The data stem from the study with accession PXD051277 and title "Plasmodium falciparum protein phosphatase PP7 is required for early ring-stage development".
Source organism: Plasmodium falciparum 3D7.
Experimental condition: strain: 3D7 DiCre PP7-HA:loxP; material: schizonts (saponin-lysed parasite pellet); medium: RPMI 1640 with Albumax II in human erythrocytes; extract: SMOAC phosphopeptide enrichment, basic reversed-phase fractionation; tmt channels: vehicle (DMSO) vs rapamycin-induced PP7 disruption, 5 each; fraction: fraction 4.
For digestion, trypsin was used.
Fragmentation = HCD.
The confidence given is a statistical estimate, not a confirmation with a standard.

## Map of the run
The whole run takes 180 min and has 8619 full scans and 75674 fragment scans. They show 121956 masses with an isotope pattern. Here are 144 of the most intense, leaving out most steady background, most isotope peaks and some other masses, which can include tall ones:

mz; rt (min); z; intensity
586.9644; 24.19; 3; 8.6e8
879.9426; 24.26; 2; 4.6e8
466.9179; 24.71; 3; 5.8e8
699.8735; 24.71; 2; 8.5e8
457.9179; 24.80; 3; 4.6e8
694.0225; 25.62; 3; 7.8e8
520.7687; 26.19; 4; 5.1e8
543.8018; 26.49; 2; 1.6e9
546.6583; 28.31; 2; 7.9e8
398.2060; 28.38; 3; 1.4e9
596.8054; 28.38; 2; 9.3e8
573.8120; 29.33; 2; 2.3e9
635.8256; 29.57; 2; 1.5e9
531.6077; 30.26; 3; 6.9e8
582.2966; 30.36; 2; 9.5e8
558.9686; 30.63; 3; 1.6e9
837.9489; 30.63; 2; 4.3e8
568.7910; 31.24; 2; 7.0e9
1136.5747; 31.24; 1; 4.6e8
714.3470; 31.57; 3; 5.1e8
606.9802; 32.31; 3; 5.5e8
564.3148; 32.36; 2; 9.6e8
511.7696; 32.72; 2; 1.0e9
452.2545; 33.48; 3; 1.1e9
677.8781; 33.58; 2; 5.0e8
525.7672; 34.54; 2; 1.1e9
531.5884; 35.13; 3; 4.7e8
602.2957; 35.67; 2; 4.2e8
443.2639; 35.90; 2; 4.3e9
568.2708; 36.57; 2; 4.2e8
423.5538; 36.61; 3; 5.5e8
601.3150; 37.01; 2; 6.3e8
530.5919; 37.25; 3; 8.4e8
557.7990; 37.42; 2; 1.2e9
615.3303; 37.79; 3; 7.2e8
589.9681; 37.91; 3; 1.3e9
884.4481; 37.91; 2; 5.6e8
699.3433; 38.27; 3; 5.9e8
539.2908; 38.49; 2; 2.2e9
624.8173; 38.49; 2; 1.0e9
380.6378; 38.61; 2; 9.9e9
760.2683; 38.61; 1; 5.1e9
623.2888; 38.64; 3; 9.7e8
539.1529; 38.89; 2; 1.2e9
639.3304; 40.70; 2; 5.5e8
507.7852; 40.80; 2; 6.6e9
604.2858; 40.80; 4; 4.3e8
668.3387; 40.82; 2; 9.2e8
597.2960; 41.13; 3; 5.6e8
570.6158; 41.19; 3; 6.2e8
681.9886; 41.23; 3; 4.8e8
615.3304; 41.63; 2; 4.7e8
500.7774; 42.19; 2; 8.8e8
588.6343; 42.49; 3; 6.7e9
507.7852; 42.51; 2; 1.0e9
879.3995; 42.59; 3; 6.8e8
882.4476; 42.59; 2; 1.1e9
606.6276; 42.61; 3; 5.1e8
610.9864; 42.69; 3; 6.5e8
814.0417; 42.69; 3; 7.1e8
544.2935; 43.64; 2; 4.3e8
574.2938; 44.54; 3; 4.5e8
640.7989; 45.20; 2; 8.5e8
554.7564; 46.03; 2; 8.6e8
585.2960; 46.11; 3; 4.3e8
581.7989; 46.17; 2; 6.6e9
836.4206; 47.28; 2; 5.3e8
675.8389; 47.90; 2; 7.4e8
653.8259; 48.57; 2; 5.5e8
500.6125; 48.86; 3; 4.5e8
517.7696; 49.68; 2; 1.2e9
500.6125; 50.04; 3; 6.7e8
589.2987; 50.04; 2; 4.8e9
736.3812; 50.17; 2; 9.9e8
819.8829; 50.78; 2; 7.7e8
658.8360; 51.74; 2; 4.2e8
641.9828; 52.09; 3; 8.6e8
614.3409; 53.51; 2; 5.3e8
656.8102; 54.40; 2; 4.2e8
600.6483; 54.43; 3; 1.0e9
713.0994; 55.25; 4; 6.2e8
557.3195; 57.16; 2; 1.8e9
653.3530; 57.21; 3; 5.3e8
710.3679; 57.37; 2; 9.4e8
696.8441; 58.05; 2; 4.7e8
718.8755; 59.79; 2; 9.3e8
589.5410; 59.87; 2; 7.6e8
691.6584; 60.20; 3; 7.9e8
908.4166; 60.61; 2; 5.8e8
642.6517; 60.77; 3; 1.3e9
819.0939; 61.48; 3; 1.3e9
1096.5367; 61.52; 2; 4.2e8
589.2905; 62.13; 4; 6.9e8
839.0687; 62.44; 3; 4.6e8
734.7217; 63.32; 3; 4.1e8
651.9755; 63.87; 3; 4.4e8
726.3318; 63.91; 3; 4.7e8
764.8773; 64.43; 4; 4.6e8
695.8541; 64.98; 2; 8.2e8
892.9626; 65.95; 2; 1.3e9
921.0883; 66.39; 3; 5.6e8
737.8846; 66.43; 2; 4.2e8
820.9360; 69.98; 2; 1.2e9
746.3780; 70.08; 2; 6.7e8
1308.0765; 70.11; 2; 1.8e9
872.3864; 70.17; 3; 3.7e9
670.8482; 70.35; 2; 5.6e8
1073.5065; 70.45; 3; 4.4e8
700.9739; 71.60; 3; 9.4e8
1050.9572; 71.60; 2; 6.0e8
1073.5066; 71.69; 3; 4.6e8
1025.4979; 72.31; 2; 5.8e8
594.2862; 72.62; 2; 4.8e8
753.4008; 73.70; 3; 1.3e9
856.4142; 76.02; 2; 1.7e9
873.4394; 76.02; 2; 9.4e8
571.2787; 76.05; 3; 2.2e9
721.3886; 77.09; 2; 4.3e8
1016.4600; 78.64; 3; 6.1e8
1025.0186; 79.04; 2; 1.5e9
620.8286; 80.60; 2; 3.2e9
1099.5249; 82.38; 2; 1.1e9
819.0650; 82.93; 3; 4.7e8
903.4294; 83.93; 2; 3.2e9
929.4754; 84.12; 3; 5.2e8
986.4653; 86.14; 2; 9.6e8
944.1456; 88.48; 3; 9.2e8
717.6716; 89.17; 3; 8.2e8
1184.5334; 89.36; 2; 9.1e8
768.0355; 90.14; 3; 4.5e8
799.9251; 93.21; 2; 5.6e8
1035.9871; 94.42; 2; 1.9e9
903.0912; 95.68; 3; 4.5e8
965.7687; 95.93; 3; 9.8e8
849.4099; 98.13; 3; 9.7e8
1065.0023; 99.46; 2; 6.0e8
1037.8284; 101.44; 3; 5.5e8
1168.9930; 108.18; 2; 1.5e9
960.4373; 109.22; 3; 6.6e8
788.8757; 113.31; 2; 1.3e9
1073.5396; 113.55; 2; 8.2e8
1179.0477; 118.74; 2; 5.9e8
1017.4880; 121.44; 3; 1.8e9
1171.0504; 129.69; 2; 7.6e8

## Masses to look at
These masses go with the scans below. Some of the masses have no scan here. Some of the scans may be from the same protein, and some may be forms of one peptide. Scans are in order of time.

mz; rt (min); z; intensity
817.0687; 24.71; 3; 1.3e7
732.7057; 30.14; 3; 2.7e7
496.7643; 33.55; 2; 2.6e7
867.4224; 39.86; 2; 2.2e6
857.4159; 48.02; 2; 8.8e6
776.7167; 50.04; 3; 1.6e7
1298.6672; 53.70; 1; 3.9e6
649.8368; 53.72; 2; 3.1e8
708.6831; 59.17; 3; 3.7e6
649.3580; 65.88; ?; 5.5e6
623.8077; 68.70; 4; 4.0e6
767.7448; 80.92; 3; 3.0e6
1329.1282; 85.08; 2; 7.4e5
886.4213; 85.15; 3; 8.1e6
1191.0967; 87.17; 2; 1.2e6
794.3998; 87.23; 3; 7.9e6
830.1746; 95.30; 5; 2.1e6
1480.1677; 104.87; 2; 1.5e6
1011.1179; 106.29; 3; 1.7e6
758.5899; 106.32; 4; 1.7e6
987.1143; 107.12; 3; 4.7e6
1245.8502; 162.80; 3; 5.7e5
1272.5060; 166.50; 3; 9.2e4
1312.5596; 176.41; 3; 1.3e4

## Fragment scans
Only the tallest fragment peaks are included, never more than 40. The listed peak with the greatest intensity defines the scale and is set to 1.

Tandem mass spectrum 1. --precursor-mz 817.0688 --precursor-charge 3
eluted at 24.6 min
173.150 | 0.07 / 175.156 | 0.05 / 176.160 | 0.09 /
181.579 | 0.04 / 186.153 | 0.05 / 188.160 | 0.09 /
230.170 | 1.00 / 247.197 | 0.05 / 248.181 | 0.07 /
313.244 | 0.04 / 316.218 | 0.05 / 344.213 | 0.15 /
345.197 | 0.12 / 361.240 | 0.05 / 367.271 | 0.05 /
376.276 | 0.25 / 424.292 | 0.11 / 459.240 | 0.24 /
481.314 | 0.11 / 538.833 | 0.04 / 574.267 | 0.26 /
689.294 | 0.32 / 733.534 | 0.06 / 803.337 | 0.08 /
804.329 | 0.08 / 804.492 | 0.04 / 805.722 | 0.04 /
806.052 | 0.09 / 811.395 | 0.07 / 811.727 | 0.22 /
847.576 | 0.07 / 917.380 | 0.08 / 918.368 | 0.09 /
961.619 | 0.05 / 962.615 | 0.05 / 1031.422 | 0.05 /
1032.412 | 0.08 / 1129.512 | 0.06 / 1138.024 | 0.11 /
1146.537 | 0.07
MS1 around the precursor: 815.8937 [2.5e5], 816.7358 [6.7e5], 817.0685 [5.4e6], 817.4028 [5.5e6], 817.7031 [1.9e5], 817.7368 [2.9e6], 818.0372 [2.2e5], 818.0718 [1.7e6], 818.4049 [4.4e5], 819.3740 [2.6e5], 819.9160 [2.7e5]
Fragment annotation:
376.276  y1 +K(tmt)
961.619  y4 +K(tmt)NN
481.314  y4^2+
811.395  parent-17^3+
230.170  whole tag
962.615  y4 isotope
Peptide matches:
#1 (tmt)-RS(ph)SGSC(cam)DNSNNK(tmt)NNK(tmt) (prob. 0.15)
#2 (tmt)-RSS(ph)GSC(cam)DNSNNK(tmt)NNK(tmt) (prob. 0.10)
#3 (tmt)-RSSGS(ph)C(cam)DNSNNK(tmt)NNK(tmt) (prob. 0.10)
#4 (tmt)-RSSGSC(cam)DNS(ph)NNK(tmt)NNK(tmt) (prob. 0.05)
Same sequence; the site is what is uncertain.

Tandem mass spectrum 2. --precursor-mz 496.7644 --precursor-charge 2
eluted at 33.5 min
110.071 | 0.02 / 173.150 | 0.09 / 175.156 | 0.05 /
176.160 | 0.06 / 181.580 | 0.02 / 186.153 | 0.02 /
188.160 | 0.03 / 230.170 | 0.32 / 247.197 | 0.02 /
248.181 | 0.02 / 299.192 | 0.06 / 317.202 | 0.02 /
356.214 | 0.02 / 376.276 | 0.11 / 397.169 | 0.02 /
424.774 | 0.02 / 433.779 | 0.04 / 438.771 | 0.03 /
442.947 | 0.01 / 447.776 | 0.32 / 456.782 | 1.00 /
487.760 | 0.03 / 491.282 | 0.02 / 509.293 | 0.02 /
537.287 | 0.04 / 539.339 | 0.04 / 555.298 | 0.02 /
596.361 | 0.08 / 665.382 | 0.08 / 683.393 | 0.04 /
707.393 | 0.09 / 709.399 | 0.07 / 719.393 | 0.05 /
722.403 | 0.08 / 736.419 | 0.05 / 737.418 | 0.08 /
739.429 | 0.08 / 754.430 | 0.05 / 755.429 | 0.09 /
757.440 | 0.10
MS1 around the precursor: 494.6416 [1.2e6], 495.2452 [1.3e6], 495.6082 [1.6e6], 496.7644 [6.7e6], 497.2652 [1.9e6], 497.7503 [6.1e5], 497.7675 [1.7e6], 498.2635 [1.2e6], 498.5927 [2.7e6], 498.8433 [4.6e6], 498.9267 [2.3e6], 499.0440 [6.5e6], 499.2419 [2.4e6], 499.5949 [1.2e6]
Fragment annotation: no assignments
Peptide matches: no confident match

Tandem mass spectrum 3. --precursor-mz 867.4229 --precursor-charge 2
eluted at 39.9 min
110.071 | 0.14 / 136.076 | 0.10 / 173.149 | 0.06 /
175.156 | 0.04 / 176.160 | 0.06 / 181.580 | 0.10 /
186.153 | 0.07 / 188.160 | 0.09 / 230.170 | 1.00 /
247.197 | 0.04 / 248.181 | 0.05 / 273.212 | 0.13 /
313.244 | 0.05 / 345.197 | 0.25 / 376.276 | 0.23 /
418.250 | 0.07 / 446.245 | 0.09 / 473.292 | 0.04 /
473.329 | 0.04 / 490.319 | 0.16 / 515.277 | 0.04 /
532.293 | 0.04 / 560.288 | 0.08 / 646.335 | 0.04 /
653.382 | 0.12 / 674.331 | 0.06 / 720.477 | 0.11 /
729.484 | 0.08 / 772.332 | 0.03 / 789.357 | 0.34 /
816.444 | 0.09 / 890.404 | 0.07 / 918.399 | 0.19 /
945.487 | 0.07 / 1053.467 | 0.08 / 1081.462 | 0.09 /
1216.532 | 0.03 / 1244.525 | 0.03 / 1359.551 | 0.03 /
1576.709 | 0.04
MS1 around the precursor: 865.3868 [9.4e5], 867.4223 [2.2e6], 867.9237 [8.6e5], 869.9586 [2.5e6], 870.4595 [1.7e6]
Fragment annotation:
376.276  y1 +K(tmt)
490.319  y2 +N
653.382  y3 +Y
816.444  y4 +Y
945.487  y5 +E
345.197  b1 +(tmt)-D
446.245  b2 +T
560.288  b3 +N
674.331  b4 +N
789.357  b5 +D
918.399  b6 +E
1081.462  b7 +Y
1244.525  b8 +Y
473.292  y2-17
772.332  b5-17
418.250  a2
532.293  a3
646.335  a4
890.404  a6
1053.467  a7
1216.532  a8
136.076  immonium Y
230.170  whole tag
Peptide matches:
#1 (tmt)-DTNNDEYYNK(tmt) (prob. 0.99)

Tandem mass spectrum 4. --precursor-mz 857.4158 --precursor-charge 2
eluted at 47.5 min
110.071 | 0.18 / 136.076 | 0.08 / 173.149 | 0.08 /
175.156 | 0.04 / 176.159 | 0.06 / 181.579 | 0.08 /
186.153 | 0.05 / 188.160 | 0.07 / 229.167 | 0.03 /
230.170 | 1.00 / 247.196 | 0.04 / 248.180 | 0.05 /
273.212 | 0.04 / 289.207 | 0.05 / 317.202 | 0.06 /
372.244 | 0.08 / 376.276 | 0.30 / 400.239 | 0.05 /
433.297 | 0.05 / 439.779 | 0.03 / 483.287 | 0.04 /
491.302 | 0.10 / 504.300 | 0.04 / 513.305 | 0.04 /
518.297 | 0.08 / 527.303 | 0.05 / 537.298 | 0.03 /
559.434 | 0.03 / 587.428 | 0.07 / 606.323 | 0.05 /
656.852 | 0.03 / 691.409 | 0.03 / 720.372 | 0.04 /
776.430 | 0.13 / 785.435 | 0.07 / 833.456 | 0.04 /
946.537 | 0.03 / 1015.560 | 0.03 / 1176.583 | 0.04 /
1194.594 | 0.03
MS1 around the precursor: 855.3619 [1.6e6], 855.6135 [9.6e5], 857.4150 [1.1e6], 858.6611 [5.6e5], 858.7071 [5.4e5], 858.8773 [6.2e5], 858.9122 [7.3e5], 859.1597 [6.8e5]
Fragment annotation:
376.276  y1 +K(tmt)
491.302  y2 +D
720.372  y4 +ND
833.456  y5 +L
946.537  y6 +L
317.202  b1 +(tmt)-S
1015.560  y7-98
400.239  b2-64
537.298  b3-64
289.207  a1
110.071  immonium H
230.170  whole tag
Peptide matches:
#1 (tmt)-SM(ox)HS(ph)LLNDDK(tmt) (prob. 0.98)

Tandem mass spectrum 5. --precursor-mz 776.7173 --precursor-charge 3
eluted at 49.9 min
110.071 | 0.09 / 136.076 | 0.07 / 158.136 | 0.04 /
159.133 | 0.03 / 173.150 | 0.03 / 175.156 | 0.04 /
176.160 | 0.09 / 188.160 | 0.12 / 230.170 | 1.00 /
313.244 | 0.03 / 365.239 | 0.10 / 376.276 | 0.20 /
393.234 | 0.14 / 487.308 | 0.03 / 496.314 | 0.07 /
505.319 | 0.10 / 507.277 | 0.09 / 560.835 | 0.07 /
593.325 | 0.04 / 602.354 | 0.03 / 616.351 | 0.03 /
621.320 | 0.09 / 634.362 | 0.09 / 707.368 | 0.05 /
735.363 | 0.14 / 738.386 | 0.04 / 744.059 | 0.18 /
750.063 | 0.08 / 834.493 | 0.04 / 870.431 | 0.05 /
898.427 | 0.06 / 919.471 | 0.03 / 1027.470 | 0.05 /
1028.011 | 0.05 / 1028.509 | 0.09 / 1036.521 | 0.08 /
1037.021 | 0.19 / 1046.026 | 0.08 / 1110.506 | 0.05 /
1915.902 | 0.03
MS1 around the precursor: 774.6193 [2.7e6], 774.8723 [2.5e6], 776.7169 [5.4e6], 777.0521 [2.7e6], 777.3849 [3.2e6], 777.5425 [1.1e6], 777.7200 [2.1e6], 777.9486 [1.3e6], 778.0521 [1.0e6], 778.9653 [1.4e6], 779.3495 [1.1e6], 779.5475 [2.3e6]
Fragment annotation:
376.276  y1 +K(tmt)
505.319  y2 +E
634.362  y3 +E
496.314  y4^2+ +K(tmt)
560.835  y5^2+ +E
393.234  b1 +(tmt)-Y
507.277  b2 +N
621.320  b3 +N
735.363  b4 +N
898.427  b5 +Y
1027.470  b6 +E
487.308  y2-18
616.351  y3-18
602.354  y6-98^2+
919.471  y11-98^2+
1110.506  b7-98
365.239  a1
593.325  a3
707.368  a4
870.431  a5
744.059  parent-98^3+
136.076  immonium Y
230.170  whole tag
Peptide matches:
#1 (tmt)-YNNNYET(ph)EK(tmt)EEK(tmt) (prob. 0.99)

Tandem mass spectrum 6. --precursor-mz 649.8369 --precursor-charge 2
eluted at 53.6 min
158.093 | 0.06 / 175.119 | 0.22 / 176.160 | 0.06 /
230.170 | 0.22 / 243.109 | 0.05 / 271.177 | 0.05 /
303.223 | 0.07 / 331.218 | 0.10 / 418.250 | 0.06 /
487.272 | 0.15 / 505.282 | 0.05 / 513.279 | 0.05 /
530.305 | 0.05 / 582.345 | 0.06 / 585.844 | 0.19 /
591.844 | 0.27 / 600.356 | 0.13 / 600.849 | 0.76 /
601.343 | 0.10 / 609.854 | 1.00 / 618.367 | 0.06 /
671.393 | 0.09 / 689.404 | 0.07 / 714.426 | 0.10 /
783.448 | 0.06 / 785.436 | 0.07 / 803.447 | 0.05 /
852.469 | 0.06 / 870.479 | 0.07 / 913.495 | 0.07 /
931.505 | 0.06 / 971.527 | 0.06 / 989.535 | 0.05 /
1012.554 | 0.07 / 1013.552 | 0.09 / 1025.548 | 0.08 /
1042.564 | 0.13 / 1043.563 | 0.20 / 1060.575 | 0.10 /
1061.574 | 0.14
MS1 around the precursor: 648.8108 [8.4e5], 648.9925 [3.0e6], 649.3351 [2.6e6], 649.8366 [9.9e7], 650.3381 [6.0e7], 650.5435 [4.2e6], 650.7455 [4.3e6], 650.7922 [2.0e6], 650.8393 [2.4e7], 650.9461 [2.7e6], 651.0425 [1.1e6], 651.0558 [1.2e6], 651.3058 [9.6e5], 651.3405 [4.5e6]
Fragment annotation:
175.119  y1 +R
530.305  y4 +NQI
601.343  y5 +A
714.426  y6 +L
331.218  b1 +(tmt)-T
418.250  b2 +S
158.093  y1-17
271.177  y2-17
513.279  y4-17
783.448  y7-98
870.479  y8-98
487.272  b3-98
600.356  b4-98
671.393  b5-98
785.436  b6-98
913.495  b7-98
303.223  a1
600.849  parent-98^2+
243.109  int. NQ
230.170  whole tag
Peptide matches:
#1 (tmt)-TSS(ph)LANQIR (prob. 0.99)

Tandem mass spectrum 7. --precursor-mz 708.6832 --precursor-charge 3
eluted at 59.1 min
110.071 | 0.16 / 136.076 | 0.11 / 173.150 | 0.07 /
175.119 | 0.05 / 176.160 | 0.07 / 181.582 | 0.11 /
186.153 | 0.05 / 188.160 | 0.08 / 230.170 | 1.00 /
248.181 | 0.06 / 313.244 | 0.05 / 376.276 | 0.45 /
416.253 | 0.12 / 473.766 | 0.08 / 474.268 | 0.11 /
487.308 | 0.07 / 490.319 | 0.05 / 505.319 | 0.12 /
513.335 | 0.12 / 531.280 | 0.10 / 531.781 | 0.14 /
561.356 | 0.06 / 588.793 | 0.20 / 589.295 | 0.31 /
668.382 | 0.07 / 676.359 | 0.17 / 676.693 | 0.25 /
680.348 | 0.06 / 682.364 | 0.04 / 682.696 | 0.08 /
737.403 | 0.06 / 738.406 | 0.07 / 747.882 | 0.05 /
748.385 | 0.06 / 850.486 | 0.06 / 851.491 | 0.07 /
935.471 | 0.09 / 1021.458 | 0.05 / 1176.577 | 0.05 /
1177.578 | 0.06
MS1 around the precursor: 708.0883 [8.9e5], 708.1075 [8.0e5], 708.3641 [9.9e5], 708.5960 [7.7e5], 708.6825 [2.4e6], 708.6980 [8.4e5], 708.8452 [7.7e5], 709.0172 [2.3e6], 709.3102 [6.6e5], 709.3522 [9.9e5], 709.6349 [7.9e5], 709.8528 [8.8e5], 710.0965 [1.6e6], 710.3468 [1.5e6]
Fragment annotation:
376.276  y1 +K(tmt)
505.319  y2 +E
668.382  y3 +Y
416.253  b3^2+ +(tmt)-K(tmt)ED
473.766  b4^2+ +D
531.280  b5^2+ +D
1176.577  b6 +D
588.793  b6^2+
487.308  y2-18
737.403  y4-98
850.486  y5-98
136.076  immonium Y
230.170  whole tag
1177.578  b6 isotope
Peptide matches:
#1 (tmt)-K(tmt)EDDDDIS(ph)YEK(tmt) (prob. 0.99)

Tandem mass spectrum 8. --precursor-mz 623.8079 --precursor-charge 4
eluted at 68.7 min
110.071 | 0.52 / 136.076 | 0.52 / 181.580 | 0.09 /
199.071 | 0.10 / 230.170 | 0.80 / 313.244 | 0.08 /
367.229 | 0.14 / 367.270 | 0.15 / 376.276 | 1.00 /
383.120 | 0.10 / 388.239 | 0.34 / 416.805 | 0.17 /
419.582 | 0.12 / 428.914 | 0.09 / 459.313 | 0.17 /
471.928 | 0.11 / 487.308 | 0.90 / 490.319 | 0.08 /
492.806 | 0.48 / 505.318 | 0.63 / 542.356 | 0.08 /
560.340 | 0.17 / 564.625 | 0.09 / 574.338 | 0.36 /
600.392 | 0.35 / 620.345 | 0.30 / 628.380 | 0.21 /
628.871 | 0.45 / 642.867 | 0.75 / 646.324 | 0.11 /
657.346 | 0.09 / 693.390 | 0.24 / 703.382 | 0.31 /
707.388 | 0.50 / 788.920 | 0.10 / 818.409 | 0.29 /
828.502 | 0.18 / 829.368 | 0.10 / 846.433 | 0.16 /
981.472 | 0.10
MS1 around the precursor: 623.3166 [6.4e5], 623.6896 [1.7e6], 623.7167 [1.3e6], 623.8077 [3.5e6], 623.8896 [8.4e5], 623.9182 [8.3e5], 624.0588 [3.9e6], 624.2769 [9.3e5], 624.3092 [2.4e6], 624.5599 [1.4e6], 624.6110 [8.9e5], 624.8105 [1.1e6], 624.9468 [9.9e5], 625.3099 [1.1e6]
Fragment annotation:
376.276  y1 +K(tmt)
505.318  y2 +E
620.345  y3 +D
388.239  b2 +(tmt)-GT
487.308  b3 +V
600.392  b4 +I
828.502  b6 +ID
492.806  b7^2+ +R
574.338  b8^2+ +Y
642.867  b9^2+ +H
428.914  b9^3+
707.388  b10^2+ +E
471.928  b10^3+
788.920  b11^2+ +Y
846.433  b12^2+ +D
564.625  b12^3+
703.382  y4-98
818.409  y5-98
981.472  y6-98
459.313  a3
110.071  immonium H
136.076  immonium Y
230.170  whole tag
Peptide matches:
#1 (tmt)-GTVIIDRYHEYDT(ph)DEK(tmt) (prob. 0.99)

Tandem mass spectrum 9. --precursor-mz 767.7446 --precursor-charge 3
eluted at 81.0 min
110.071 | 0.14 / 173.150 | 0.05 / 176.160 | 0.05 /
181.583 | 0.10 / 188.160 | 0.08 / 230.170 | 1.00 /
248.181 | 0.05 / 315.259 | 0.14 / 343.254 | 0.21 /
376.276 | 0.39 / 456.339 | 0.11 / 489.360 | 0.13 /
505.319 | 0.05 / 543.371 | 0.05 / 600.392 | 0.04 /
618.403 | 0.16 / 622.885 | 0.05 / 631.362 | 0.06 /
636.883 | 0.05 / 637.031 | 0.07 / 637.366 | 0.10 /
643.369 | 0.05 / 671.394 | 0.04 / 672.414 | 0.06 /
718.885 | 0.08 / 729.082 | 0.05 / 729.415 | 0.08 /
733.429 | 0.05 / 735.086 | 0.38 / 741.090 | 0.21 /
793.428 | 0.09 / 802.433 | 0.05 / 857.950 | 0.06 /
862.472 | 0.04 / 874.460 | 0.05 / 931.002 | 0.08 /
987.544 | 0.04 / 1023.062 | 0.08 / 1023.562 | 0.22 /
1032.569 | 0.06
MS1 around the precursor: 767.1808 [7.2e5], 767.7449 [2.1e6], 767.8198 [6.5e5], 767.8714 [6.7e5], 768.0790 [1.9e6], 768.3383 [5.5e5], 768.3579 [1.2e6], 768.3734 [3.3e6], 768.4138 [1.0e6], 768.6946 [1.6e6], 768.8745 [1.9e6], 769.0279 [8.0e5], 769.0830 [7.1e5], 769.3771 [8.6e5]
Fragment annotation:
376.276  y1 +K(tmt)
489.360  y2 +I
618.403  y3 +E
733.429  y4 +D
862.472  y5 +E
343.254  b1 +(tmt)-I
456.339  b2 +I
543.371  b3 +S
672.414  b4 +E
636.883  b7^2+ +K(tmt)NE
600.392  y3-18
874.460  y11-98^2+
931.002  y12-98^2+
671.394  b8-98^2+
793.428  b10-98^2+
857.950  b11-98^2+
315.259  a1
735.086  parent-98^3+
230.170  whole tag
Peptide matches:
#1 (tmt)-IISEK(tmt)NES(ph)EDEIK(tmt) (prob. 0.99)

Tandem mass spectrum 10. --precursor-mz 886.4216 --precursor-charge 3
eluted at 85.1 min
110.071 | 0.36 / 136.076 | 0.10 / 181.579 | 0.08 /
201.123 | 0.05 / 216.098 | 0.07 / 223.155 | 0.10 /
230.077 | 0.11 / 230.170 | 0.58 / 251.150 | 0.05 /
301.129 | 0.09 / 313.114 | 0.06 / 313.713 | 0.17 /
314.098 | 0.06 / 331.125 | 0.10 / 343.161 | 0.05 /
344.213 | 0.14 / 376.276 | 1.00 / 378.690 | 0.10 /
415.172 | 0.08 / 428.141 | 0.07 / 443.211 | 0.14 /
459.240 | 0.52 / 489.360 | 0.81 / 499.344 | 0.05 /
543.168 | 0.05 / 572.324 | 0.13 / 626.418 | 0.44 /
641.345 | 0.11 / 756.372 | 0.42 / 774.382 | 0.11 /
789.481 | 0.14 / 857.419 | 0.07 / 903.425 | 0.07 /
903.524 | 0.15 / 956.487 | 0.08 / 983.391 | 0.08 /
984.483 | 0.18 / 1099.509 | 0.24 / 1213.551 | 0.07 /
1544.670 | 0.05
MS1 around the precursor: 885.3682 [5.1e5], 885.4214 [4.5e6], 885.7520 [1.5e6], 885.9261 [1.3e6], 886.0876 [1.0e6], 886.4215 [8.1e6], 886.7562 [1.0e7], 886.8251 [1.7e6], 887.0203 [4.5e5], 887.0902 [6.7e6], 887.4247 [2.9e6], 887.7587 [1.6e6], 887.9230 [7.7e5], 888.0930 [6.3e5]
Fragment annotation:
376.276  y1 +K(tmt)
489.360  y2 +I
626.418  y3 +H
313.713  y3^2+
789.481  y4 +Y
903.524  y5 +N
344.213  b1 +(tmt)-N
459.240  b2 +D
572.324  b3 +L
983.391  b6 +S(ph)DE
641.345  b4-98
756.372  b5-98
984.483  b7-98
1099.509  b8-98
1213.551  b9-98
216.098  int. NT
223.155  int. HI-28
230.077  int. DN
251.150  int. HI
301.129  int. YH
313.114  int. DNT-18
331.125  int. DNT
343.161  int. NDI
415.172  int. NYH
110.071  immonium H
136.076  immonium Y
230.170  whole tag
Peptide matches:
#1 (tmt)-NDLS(ph)DEVDNTNDINYHIK(tmt) (prob. 0.99)

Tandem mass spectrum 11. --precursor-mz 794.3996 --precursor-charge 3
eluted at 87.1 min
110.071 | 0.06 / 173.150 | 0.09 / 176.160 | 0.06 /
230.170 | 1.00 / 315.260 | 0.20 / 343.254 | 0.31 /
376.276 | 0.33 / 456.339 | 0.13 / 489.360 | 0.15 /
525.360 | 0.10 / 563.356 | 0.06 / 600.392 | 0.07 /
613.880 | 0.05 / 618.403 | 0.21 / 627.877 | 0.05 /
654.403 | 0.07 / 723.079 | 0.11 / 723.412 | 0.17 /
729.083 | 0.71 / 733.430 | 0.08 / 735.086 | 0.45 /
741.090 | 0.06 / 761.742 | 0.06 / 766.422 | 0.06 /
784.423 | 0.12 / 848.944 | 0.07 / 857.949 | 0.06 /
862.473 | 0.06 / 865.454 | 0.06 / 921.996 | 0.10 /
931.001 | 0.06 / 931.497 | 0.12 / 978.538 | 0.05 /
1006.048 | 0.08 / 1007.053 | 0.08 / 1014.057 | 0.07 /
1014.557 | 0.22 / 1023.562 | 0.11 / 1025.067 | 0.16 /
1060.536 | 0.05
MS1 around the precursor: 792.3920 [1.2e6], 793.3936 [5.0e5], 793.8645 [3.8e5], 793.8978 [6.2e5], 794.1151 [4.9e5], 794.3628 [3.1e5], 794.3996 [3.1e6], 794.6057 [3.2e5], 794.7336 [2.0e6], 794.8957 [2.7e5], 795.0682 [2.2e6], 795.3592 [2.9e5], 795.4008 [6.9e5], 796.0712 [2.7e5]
Against scan 9, this peptide measures about 79.97 Da heavier. The peaks in common include that scan's b1, b2, y1, y2, y3, y4 and y5.
Fragment annotation:
376.276  y1 +K(tmt)
489.360  y2 +I
618.403  y3 +E
733.430  y4 +D
862.473  y5 +E
343.254  b1 +(tmt)-I
456.339  b2 +I
600.392  y3-18
931.497  y6-98
1060.536  y7-98
766.422  y9-98^2+
525.360  b3-98
654.403  b4-98
563.356  b6-98^2+
627.877  b7-98^2+
315.260  a1
761.742  parent-98^3+
230.170  whole tag
Peptide matches:
#1 (tmt)-IIS(ph)EK(tmt)NES(ph)EDEIK(tmt) (prob. 0.99)

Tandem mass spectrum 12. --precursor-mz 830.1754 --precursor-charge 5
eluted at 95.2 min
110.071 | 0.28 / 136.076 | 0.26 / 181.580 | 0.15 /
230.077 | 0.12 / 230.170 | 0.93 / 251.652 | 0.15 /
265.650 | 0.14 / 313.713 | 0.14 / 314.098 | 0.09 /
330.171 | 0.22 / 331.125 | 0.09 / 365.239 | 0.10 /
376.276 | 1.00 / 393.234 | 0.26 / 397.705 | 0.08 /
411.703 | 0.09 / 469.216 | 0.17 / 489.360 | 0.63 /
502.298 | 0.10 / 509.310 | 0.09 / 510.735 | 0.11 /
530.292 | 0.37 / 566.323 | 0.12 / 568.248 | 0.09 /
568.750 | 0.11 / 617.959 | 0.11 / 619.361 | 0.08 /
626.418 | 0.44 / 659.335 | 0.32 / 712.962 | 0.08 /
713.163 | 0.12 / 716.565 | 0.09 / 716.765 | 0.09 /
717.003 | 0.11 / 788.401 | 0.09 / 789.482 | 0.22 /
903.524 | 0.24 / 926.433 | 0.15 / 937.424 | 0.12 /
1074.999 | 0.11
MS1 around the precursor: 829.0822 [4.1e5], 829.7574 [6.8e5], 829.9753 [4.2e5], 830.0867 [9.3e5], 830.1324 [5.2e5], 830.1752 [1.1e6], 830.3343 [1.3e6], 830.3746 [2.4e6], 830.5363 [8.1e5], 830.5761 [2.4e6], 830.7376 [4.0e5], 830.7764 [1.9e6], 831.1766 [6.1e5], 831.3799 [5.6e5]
Compared with scan 10, this peptide measures about 1489.60 Da heavier. Recurring here: scan 10's y1, y2, y3, y3^2+, y4 and y5.
Fragment annotation:
376.276  y1 +K(tmt)
489.360  y2 +I
626.418  y3 +H
313.713  y3^2+
789.482  y4 +Y
903.524  y5 +N
566.323  y7^2+ +DI
788.401  y11^2+
393.234  b1 +(tmt)-Y
530.292  b2 +H
265.650  b2^2+
659.335  b3 +E
330.171  b3^2+
411.703  b4^2+ +Y
937.424  b5 +D
469.216  b5^2+
510.735  b6-98^2+
568.248  b7-98^2+
365.239  a1
502.298  a2
230.077  int. ND
331.125  int. DNT
110.071  immonium H
136.076  immonium Y
230.170  whole tag
568.750  b7-98^2+ isotope
Peptide matches:
#1 (tmt)-YHEYDT(ph)DEK(tmt)NDLS(ph)DEVDNTNDINYHIK(tmt) (prob. 0.85)
#2 (tmt)-YHEYDT(ph)DEK(tmt)NDLSDEVDNT(ph)NDINYHIK(tmt) (prob. 0.10)
Same sequence; the site is what is uncertain.

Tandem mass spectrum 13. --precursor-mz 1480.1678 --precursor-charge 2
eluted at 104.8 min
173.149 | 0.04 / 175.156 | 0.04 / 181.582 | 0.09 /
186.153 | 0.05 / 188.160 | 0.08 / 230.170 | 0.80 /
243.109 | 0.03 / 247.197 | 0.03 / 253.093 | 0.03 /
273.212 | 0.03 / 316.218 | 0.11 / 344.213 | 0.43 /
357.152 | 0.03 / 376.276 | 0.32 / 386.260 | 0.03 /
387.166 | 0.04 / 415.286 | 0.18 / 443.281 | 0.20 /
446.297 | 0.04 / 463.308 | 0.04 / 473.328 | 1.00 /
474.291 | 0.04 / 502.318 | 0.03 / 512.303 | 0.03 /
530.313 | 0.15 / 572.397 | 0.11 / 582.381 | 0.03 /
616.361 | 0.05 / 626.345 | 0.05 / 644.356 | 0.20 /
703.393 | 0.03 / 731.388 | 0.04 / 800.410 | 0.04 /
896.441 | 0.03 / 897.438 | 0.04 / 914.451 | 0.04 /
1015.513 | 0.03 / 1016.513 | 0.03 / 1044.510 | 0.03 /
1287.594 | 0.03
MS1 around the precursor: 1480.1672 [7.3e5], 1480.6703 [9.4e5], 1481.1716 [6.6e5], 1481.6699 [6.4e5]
Fragment annotation:
376.276  y1 +K(tmt)
473.328  y2 +P
572.397  y3 +V
344.213  b1 +(tmt)-N
443.281  b2 +V
530.313  b3 +S
644.356  b4 +N
731.388  b5 +S
512.303  b3-18
626.345  b4-18
800.410  b6-98
914.451  b7-98
316.218  a1
415.286  a2
502.318  a3
616.361  a4
703.393  a5
243.109  int. NQ
357.152  int. NNQ
230.170  whole tag
Peptide matches:
#1 (tmt)-NVSNSS(ph)NFGGEAS(ph)YDNNQIVPK(tmt) (prob. 0.65)
#2 (tmt)-NVSNSS(ph)NFGGEASY(ph)DNNQIVPK(tmt) (prob. 0.15)
Same sequence; the site is what is uncertain.

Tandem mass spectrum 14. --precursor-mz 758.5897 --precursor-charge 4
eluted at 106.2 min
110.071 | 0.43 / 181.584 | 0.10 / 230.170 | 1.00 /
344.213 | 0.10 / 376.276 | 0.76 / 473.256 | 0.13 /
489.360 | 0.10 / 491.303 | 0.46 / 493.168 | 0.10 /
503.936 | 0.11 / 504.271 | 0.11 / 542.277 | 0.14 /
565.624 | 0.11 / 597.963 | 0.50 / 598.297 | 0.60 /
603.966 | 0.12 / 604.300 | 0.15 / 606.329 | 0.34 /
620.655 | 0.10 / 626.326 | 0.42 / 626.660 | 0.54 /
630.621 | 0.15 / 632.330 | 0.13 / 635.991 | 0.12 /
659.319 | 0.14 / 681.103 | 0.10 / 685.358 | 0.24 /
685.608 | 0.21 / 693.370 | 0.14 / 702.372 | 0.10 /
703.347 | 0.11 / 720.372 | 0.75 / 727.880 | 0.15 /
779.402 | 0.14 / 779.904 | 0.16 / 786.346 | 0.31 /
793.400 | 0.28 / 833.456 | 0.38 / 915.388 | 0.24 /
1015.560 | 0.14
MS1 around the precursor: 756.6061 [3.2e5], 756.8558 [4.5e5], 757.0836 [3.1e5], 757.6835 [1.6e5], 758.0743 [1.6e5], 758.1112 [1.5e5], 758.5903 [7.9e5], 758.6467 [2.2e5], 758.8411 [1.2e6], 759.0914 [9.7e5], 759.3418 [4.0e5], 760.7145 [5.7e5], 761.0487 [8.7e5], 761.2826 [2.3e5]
Against scan 4, the neutral mass is about 1317.51 Da heavier. Recurring here: scan 4's y1, y2, y4 and y5.
Fragment annotation:
376.276  y1 +K(tmt)
491.303  y2 +D
606.329  y3 +D
720.372  y4 +N
833.456  y5 +L
344.213  b1 +(tmt)-N
473.256  b2 +E
703.347  y4-17
1015.560  y7-98
542.277  b3-98
786.346  b5-98
915.388  b6-98
693.370  b8-98^2+
110.071  immonium H
230.170  whole tag
Peptide matches:
#1 (tmt)-NES(ph)EDEIK(tmt)S(ph)MHS(ph)LLNDDK(tmt) (prob. 0.98)

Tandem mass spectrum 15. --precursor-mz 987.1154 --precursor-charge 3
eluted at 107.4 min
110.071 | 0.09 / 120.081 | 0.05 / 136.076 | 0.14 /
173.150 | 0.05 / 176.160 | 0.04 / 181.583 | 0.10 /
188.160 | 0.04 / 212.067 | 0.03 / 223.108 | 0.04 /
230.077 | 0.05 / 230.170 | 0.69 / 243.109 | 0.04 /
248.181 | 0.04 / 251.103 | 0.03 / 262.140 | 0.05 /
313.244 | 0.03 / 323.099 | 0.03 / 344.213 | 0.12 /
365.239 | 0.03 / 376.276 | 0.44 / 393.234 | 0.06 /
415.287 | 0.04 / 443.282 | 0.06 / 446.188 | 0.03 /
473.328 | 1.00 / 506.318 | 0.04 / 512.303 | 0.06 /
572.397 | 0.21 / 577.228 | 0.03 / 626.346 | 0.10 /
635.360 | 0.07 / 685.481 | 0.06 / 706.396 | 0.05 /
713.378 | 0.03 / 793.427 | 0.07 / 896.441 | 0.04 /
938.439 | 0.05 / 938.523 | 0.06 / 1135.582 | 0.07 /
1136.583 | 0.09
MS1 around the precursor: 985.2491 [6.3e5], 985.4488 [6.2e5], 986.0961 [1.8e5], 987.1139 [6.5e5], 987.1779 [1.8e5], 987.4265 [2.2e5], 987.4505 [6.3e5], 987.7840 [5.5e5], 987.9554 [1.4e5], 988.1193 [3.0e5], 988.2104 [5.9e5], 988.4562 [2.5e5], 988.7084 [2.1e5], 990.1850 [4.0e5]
Fragment annotation:
376.276  y1 +K(tmt)
473.328  y2 +P
572.397  y3 +V
685.481  y4 +I
344.213  b1 +(tmt)-N
443.282  b2 +V
512.303  b3-98
626.346  b4-98
713.378  b5-98
415.287  a2
223.108  int. SY-28
230.077  int. DN
243.109  int. NQ
251.103  int. SY
120.081  immonium F
136.076  immonium Y
230.170  whole tag
Peptide matches:
#1 (tmt)-NVS(ph)NSS(ph)NFGGEASYDNNQIVPK(tmt) (prob. 0.40)
#2 (tmt)-NVS(ph)NSSNFGGEAS(ph)YDNNQIVPK(tmt) (prob. 0.20)
#3 (tmt)-NVS(ph)NSSNFGGEASY(ph)DNNQIVPK(tmt) (prob. 0.05)
#4 (tmt)-NVSNS(ph)S(ph)NFGGEASYDNNQIVPK(tmt) (prob. 0.05)
Same sequence; the site is what is uncertain.

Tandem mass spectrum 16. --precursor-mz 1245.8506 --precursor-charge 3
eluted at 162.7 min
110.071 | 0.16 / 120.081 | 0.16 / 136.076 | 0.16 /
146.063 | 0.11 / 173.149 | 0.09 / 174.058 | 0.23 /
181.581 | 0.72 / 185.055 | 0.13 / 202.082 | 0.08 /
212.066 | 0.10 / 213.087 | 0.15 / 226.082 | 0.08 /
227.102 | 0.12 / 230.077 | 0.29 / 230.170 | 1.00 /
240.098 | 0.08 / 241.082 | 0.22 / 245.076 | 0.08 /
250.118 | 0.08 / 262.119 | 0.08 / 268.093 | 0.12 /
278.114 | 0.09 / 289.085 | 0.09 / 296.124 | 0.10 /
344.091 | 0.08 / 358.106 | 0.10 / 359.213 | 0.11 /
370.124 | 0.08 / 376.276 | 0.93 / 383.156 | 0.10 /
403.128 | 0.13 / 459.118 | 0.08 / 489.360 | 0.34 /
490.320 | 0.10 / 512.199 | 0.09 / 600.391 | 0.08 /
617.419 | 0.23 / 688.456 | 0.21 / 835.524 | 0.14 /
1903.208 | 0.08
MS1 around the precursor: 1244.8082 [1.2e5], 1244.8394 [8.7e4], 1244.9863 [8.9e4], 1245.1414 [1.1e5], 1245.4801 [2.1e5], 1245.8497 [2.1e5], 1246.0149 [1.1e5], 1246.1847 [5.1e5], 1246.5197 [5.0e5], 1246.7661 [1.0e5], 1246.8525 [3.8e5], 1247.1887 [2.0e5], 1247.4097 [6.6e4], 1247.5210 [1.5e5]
Fragment annotation:
376.276  y1 +K(tmt)
489.360  y2 +I
617.419  y3 +Q
688.456  y4 +A
835.524  y5 +F
174.058  b1 +(ac)-M
289.085  b2 +D
403.128  b3 +N
600.391  y3-17
146.063  a1
120.081  immonium F
136.076  immonium Y
230.170  whole tag
Peptide matches:
#1 (ac)-MDNMDEENNFNFPESSEVNY(ph)NEEFAQIK(tmt) (prob. 0.35)
#2 (ac)-MDNMDEENNFNFPESS(ph)EVNYNEEFAQIK(tmt) (prob. 0.25)
#3 (ac)-MDNMDEENNFNFPES(ph)SEVNYNEEFAQIK(tmt) (prob. 0.25)
Same sequence; the site is what is uncertain.

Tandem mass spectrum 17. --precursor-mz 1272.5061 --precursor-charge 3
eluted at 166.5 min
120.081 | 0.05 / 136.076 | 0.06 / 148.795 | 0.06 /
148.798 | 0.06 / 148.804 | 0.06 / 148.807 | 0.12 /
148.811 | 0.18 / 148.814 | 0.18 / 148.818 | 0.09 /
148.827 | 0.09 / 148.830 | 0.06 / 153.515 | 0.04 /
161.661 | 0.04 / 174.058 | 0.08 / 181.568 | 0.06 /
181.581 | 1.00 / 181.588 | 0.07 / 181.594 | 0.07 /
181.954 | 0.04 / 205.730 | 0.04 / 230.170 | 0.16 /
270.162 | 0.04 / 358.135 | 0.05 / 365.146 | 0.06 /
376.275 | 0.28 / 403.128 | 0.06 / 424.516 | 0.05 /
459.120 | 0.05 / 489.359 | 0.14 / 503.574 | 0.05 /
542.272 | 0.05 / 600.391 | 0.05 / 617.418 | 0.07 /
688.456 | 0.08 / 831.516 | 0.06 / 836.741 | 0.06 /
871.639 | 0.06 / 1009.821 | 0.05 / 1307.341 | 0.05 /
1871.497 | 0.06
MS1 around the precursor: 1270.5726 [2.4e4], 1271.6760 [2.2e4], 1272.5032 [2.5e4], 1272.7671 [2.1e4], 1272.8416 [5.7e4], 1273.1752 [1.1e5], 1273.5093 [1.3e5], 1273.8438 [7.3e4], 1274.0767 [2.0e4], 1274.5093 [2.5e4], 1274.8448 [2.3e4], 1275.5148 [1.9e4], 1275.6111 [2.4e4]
Fragment annotation:
376.275  y1 +K(tmt)
489.359  y2 +I
617.418  y3 +Q
688.456  y4 +A
174.058  b1 +(ac)-M
403.128  b3 +DN
600.391  y3-17
358.135  int. ENN
120.081  immonium F
136.076  immonium Y
230.170  whole tag
Peptide matches:
#1 (ac)-MDNMDEENNFNFPESS(ph)EVNY(ph)NEEFAQIK(tmt) (prob. 0.20)
#2 (ac)-MDNMDEENNFNFPES(ph)SEVNY(ph)NEEFAQIK(tmt) (prob. 0.20)
#3 (ac)-MDNMDEENNFNFPES(ph)S(ph)EVNYNEEFAQIK(tmt) (prob. 0.15)
Same sequence; the site is what is uncertain.

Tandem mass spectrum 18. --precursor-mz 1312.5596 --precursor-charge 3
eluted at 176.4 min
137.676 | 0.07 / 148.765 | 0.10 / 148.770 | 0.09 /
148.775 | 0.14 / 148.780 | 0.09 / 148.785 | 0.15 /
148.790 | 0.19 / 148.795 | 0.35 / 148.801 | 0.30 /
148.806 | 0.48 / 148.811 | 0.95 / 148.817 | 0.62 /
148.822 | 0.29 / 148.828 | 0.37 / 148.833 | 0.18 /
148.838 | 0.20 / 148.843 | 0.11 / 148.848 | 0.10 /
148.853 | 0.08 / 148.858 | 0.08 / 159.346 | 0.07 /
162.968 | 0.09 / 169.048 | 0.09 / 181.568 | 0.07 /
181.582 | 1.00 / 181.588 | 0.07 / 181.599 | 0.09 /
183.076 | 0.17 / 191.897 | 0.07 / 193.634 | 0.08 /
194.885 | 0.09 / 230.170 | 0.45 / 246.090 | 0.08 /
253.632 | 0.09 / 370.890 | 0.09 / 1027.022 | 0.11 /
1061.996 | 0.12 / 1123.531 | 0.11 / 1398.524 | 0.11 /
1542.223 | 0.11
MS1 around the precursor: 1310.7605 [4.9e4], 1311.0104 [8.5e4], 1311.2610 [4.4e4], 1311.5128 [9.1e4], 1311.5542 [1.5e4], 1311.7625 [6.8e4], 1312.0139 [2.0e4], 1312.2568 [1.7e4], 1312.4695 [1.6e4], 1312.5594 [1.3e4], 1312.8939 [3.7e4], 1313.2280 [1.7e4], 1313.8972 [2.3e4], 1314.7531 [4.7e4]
Fragment annotation: no assignments
Peptide matches: none found

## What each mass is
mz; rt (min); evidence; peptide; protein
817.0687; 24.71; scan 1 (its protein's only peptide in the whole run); (tmt)-RS(ph)SGSC(cam)DNSNNK(tmt)NNK(tmt) (only a guess); Uncharacterized protein (C0H517), if the peptide is right (rests on one peptide)
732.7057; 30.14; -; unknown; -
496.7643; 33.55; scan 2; unknown; -
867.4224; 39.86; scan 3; (tmt)-DTNNDEYYNK(tmt); DnaJ protein, putative (Q8I3N0)
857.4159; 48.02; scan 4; (tmt)-SM(ox)HS(ph)LLNDDK(tmt); GRAM domain-containing protein (A0A146M1U1)
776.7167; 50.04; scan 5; (tmt)-YNNNYET(ph)EK(tmt)EEK(tmt); DnaJ protein, putative (Q8I3N0)
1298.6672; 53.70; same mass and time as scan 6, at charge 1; (tmt)-TSS(ph)LANQIR; DnaJ protein, putative (Q8I3N0)
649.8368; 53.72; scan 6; (tmt)-TSS(ph)LANQIR; DnaJ protein, putative (Q8I3N0)
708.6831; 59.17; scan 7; (tmt)-K(tmt)EDDDDIS(ph)YEK(tmt); DnaJ protein, putative (Q8I3N0)
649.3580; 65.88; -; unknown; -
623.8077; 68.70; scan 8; (tmt)-GTVIIDRYHEYDT(ph)DEK(tmt); GRAM domain-containing protein (A0A146M1U1)
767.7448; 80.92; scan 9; (tmt)-IISEK(tmt)NES(ph)EDEIK(tmt); GRAM domain-containing protein (A0A146M1U1)
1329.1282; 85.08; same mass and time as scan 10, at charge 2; (tmt)-NDLS(ph)DEVDNTNDINYHIK(tmt); GRAM domain-containing protein (A0A146M1U1)
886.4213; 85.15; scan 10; (tmt)-NDLS(ph)DEVDNTNDINYHIK(tmt); GRAM domain-containing protein (A0A146M1U1)
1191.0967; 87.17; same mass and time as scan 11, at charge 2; (tmt)-IIS(ph)EK(tmt)NES(ph)EDEIK(tmt); GRAM domain-containing protein (A0A146M1U1)
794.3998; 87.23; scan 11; (tmt)-IIS(ph)EK(tmt)NES(ph)EDEIK(tmt); GRAM domain-containing protein (A0A146M1U1)
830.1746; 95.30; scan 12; (tmt)-YHEYDT(ph)DEK(tmt)NDLS(ph)DEVDNTNDINYHIK(tmt) (site uncertain); GRAM domain-containing protein (A0A146M1U1)
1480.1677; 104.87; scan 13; (tmt)-NVSNSS(ph)NFGGEAS(ph)YDNNQIVPK(tmt) (uncertain); DnaJ protein, putative (Q8I3N0), if the peptide is right
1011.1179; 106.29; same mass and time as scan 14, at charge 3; (tmt)-NES(ph)EDEIK(tmt)S(ph)MHS(ph)LLNDDK(tmt); GRAM domain-containing protein (A0A146M1U1)
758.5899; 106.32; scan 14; (tmt)-NES(ph)EDEIK(tmt)S(ph)MHS(ph)LLNDDK(tmt); GRAM domain-containing protein (A0A146M1U1)
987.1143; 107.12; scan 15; (tmt)-NVS(ph)NSS(ph)NFGGEASYDNNQIVPK(tmt) (only a guess); DnaJ protein, putative (Q8I3N0), if the peptide is right
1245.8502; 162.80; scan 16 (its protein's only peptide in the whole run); (ac)-MDNMDEENNFNFPESSEVNY(ph)NEEFAQIK(tmt) (site uncertain); Uncharacterized protein (Q8IBZ4) (rests on one peptide)
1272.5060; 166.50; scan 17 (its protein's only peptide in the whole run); (ac)-MDNMDEENNFNFPESS(ph)EVNY(ph)NEEFAQIK(tmt) (only a guess); Uncharacterized protein (Q8IBZ4), if the peptide is right (rests on one peptide)
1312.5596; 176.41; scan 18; unknown; -

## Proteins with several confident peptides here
- Scans 3, 5, 6 and 7: 4 peptides of DnaJ protein, putative (PF3D7_0523400, Q8I3N0). These scans cover residues 28-39, 176-185, 414-422 and 424-434 of its 533 residues. Scans 13 and 15 may belong here too.
- Scans 4, 8, 9, 10, 11, 12 and 14: 6 peptides of GRAM domain-containing protein (PF3D7_0803600.1, A0A146M1U1). These scans cover residues 828-850 and 1177-1210 of its 1599 residues.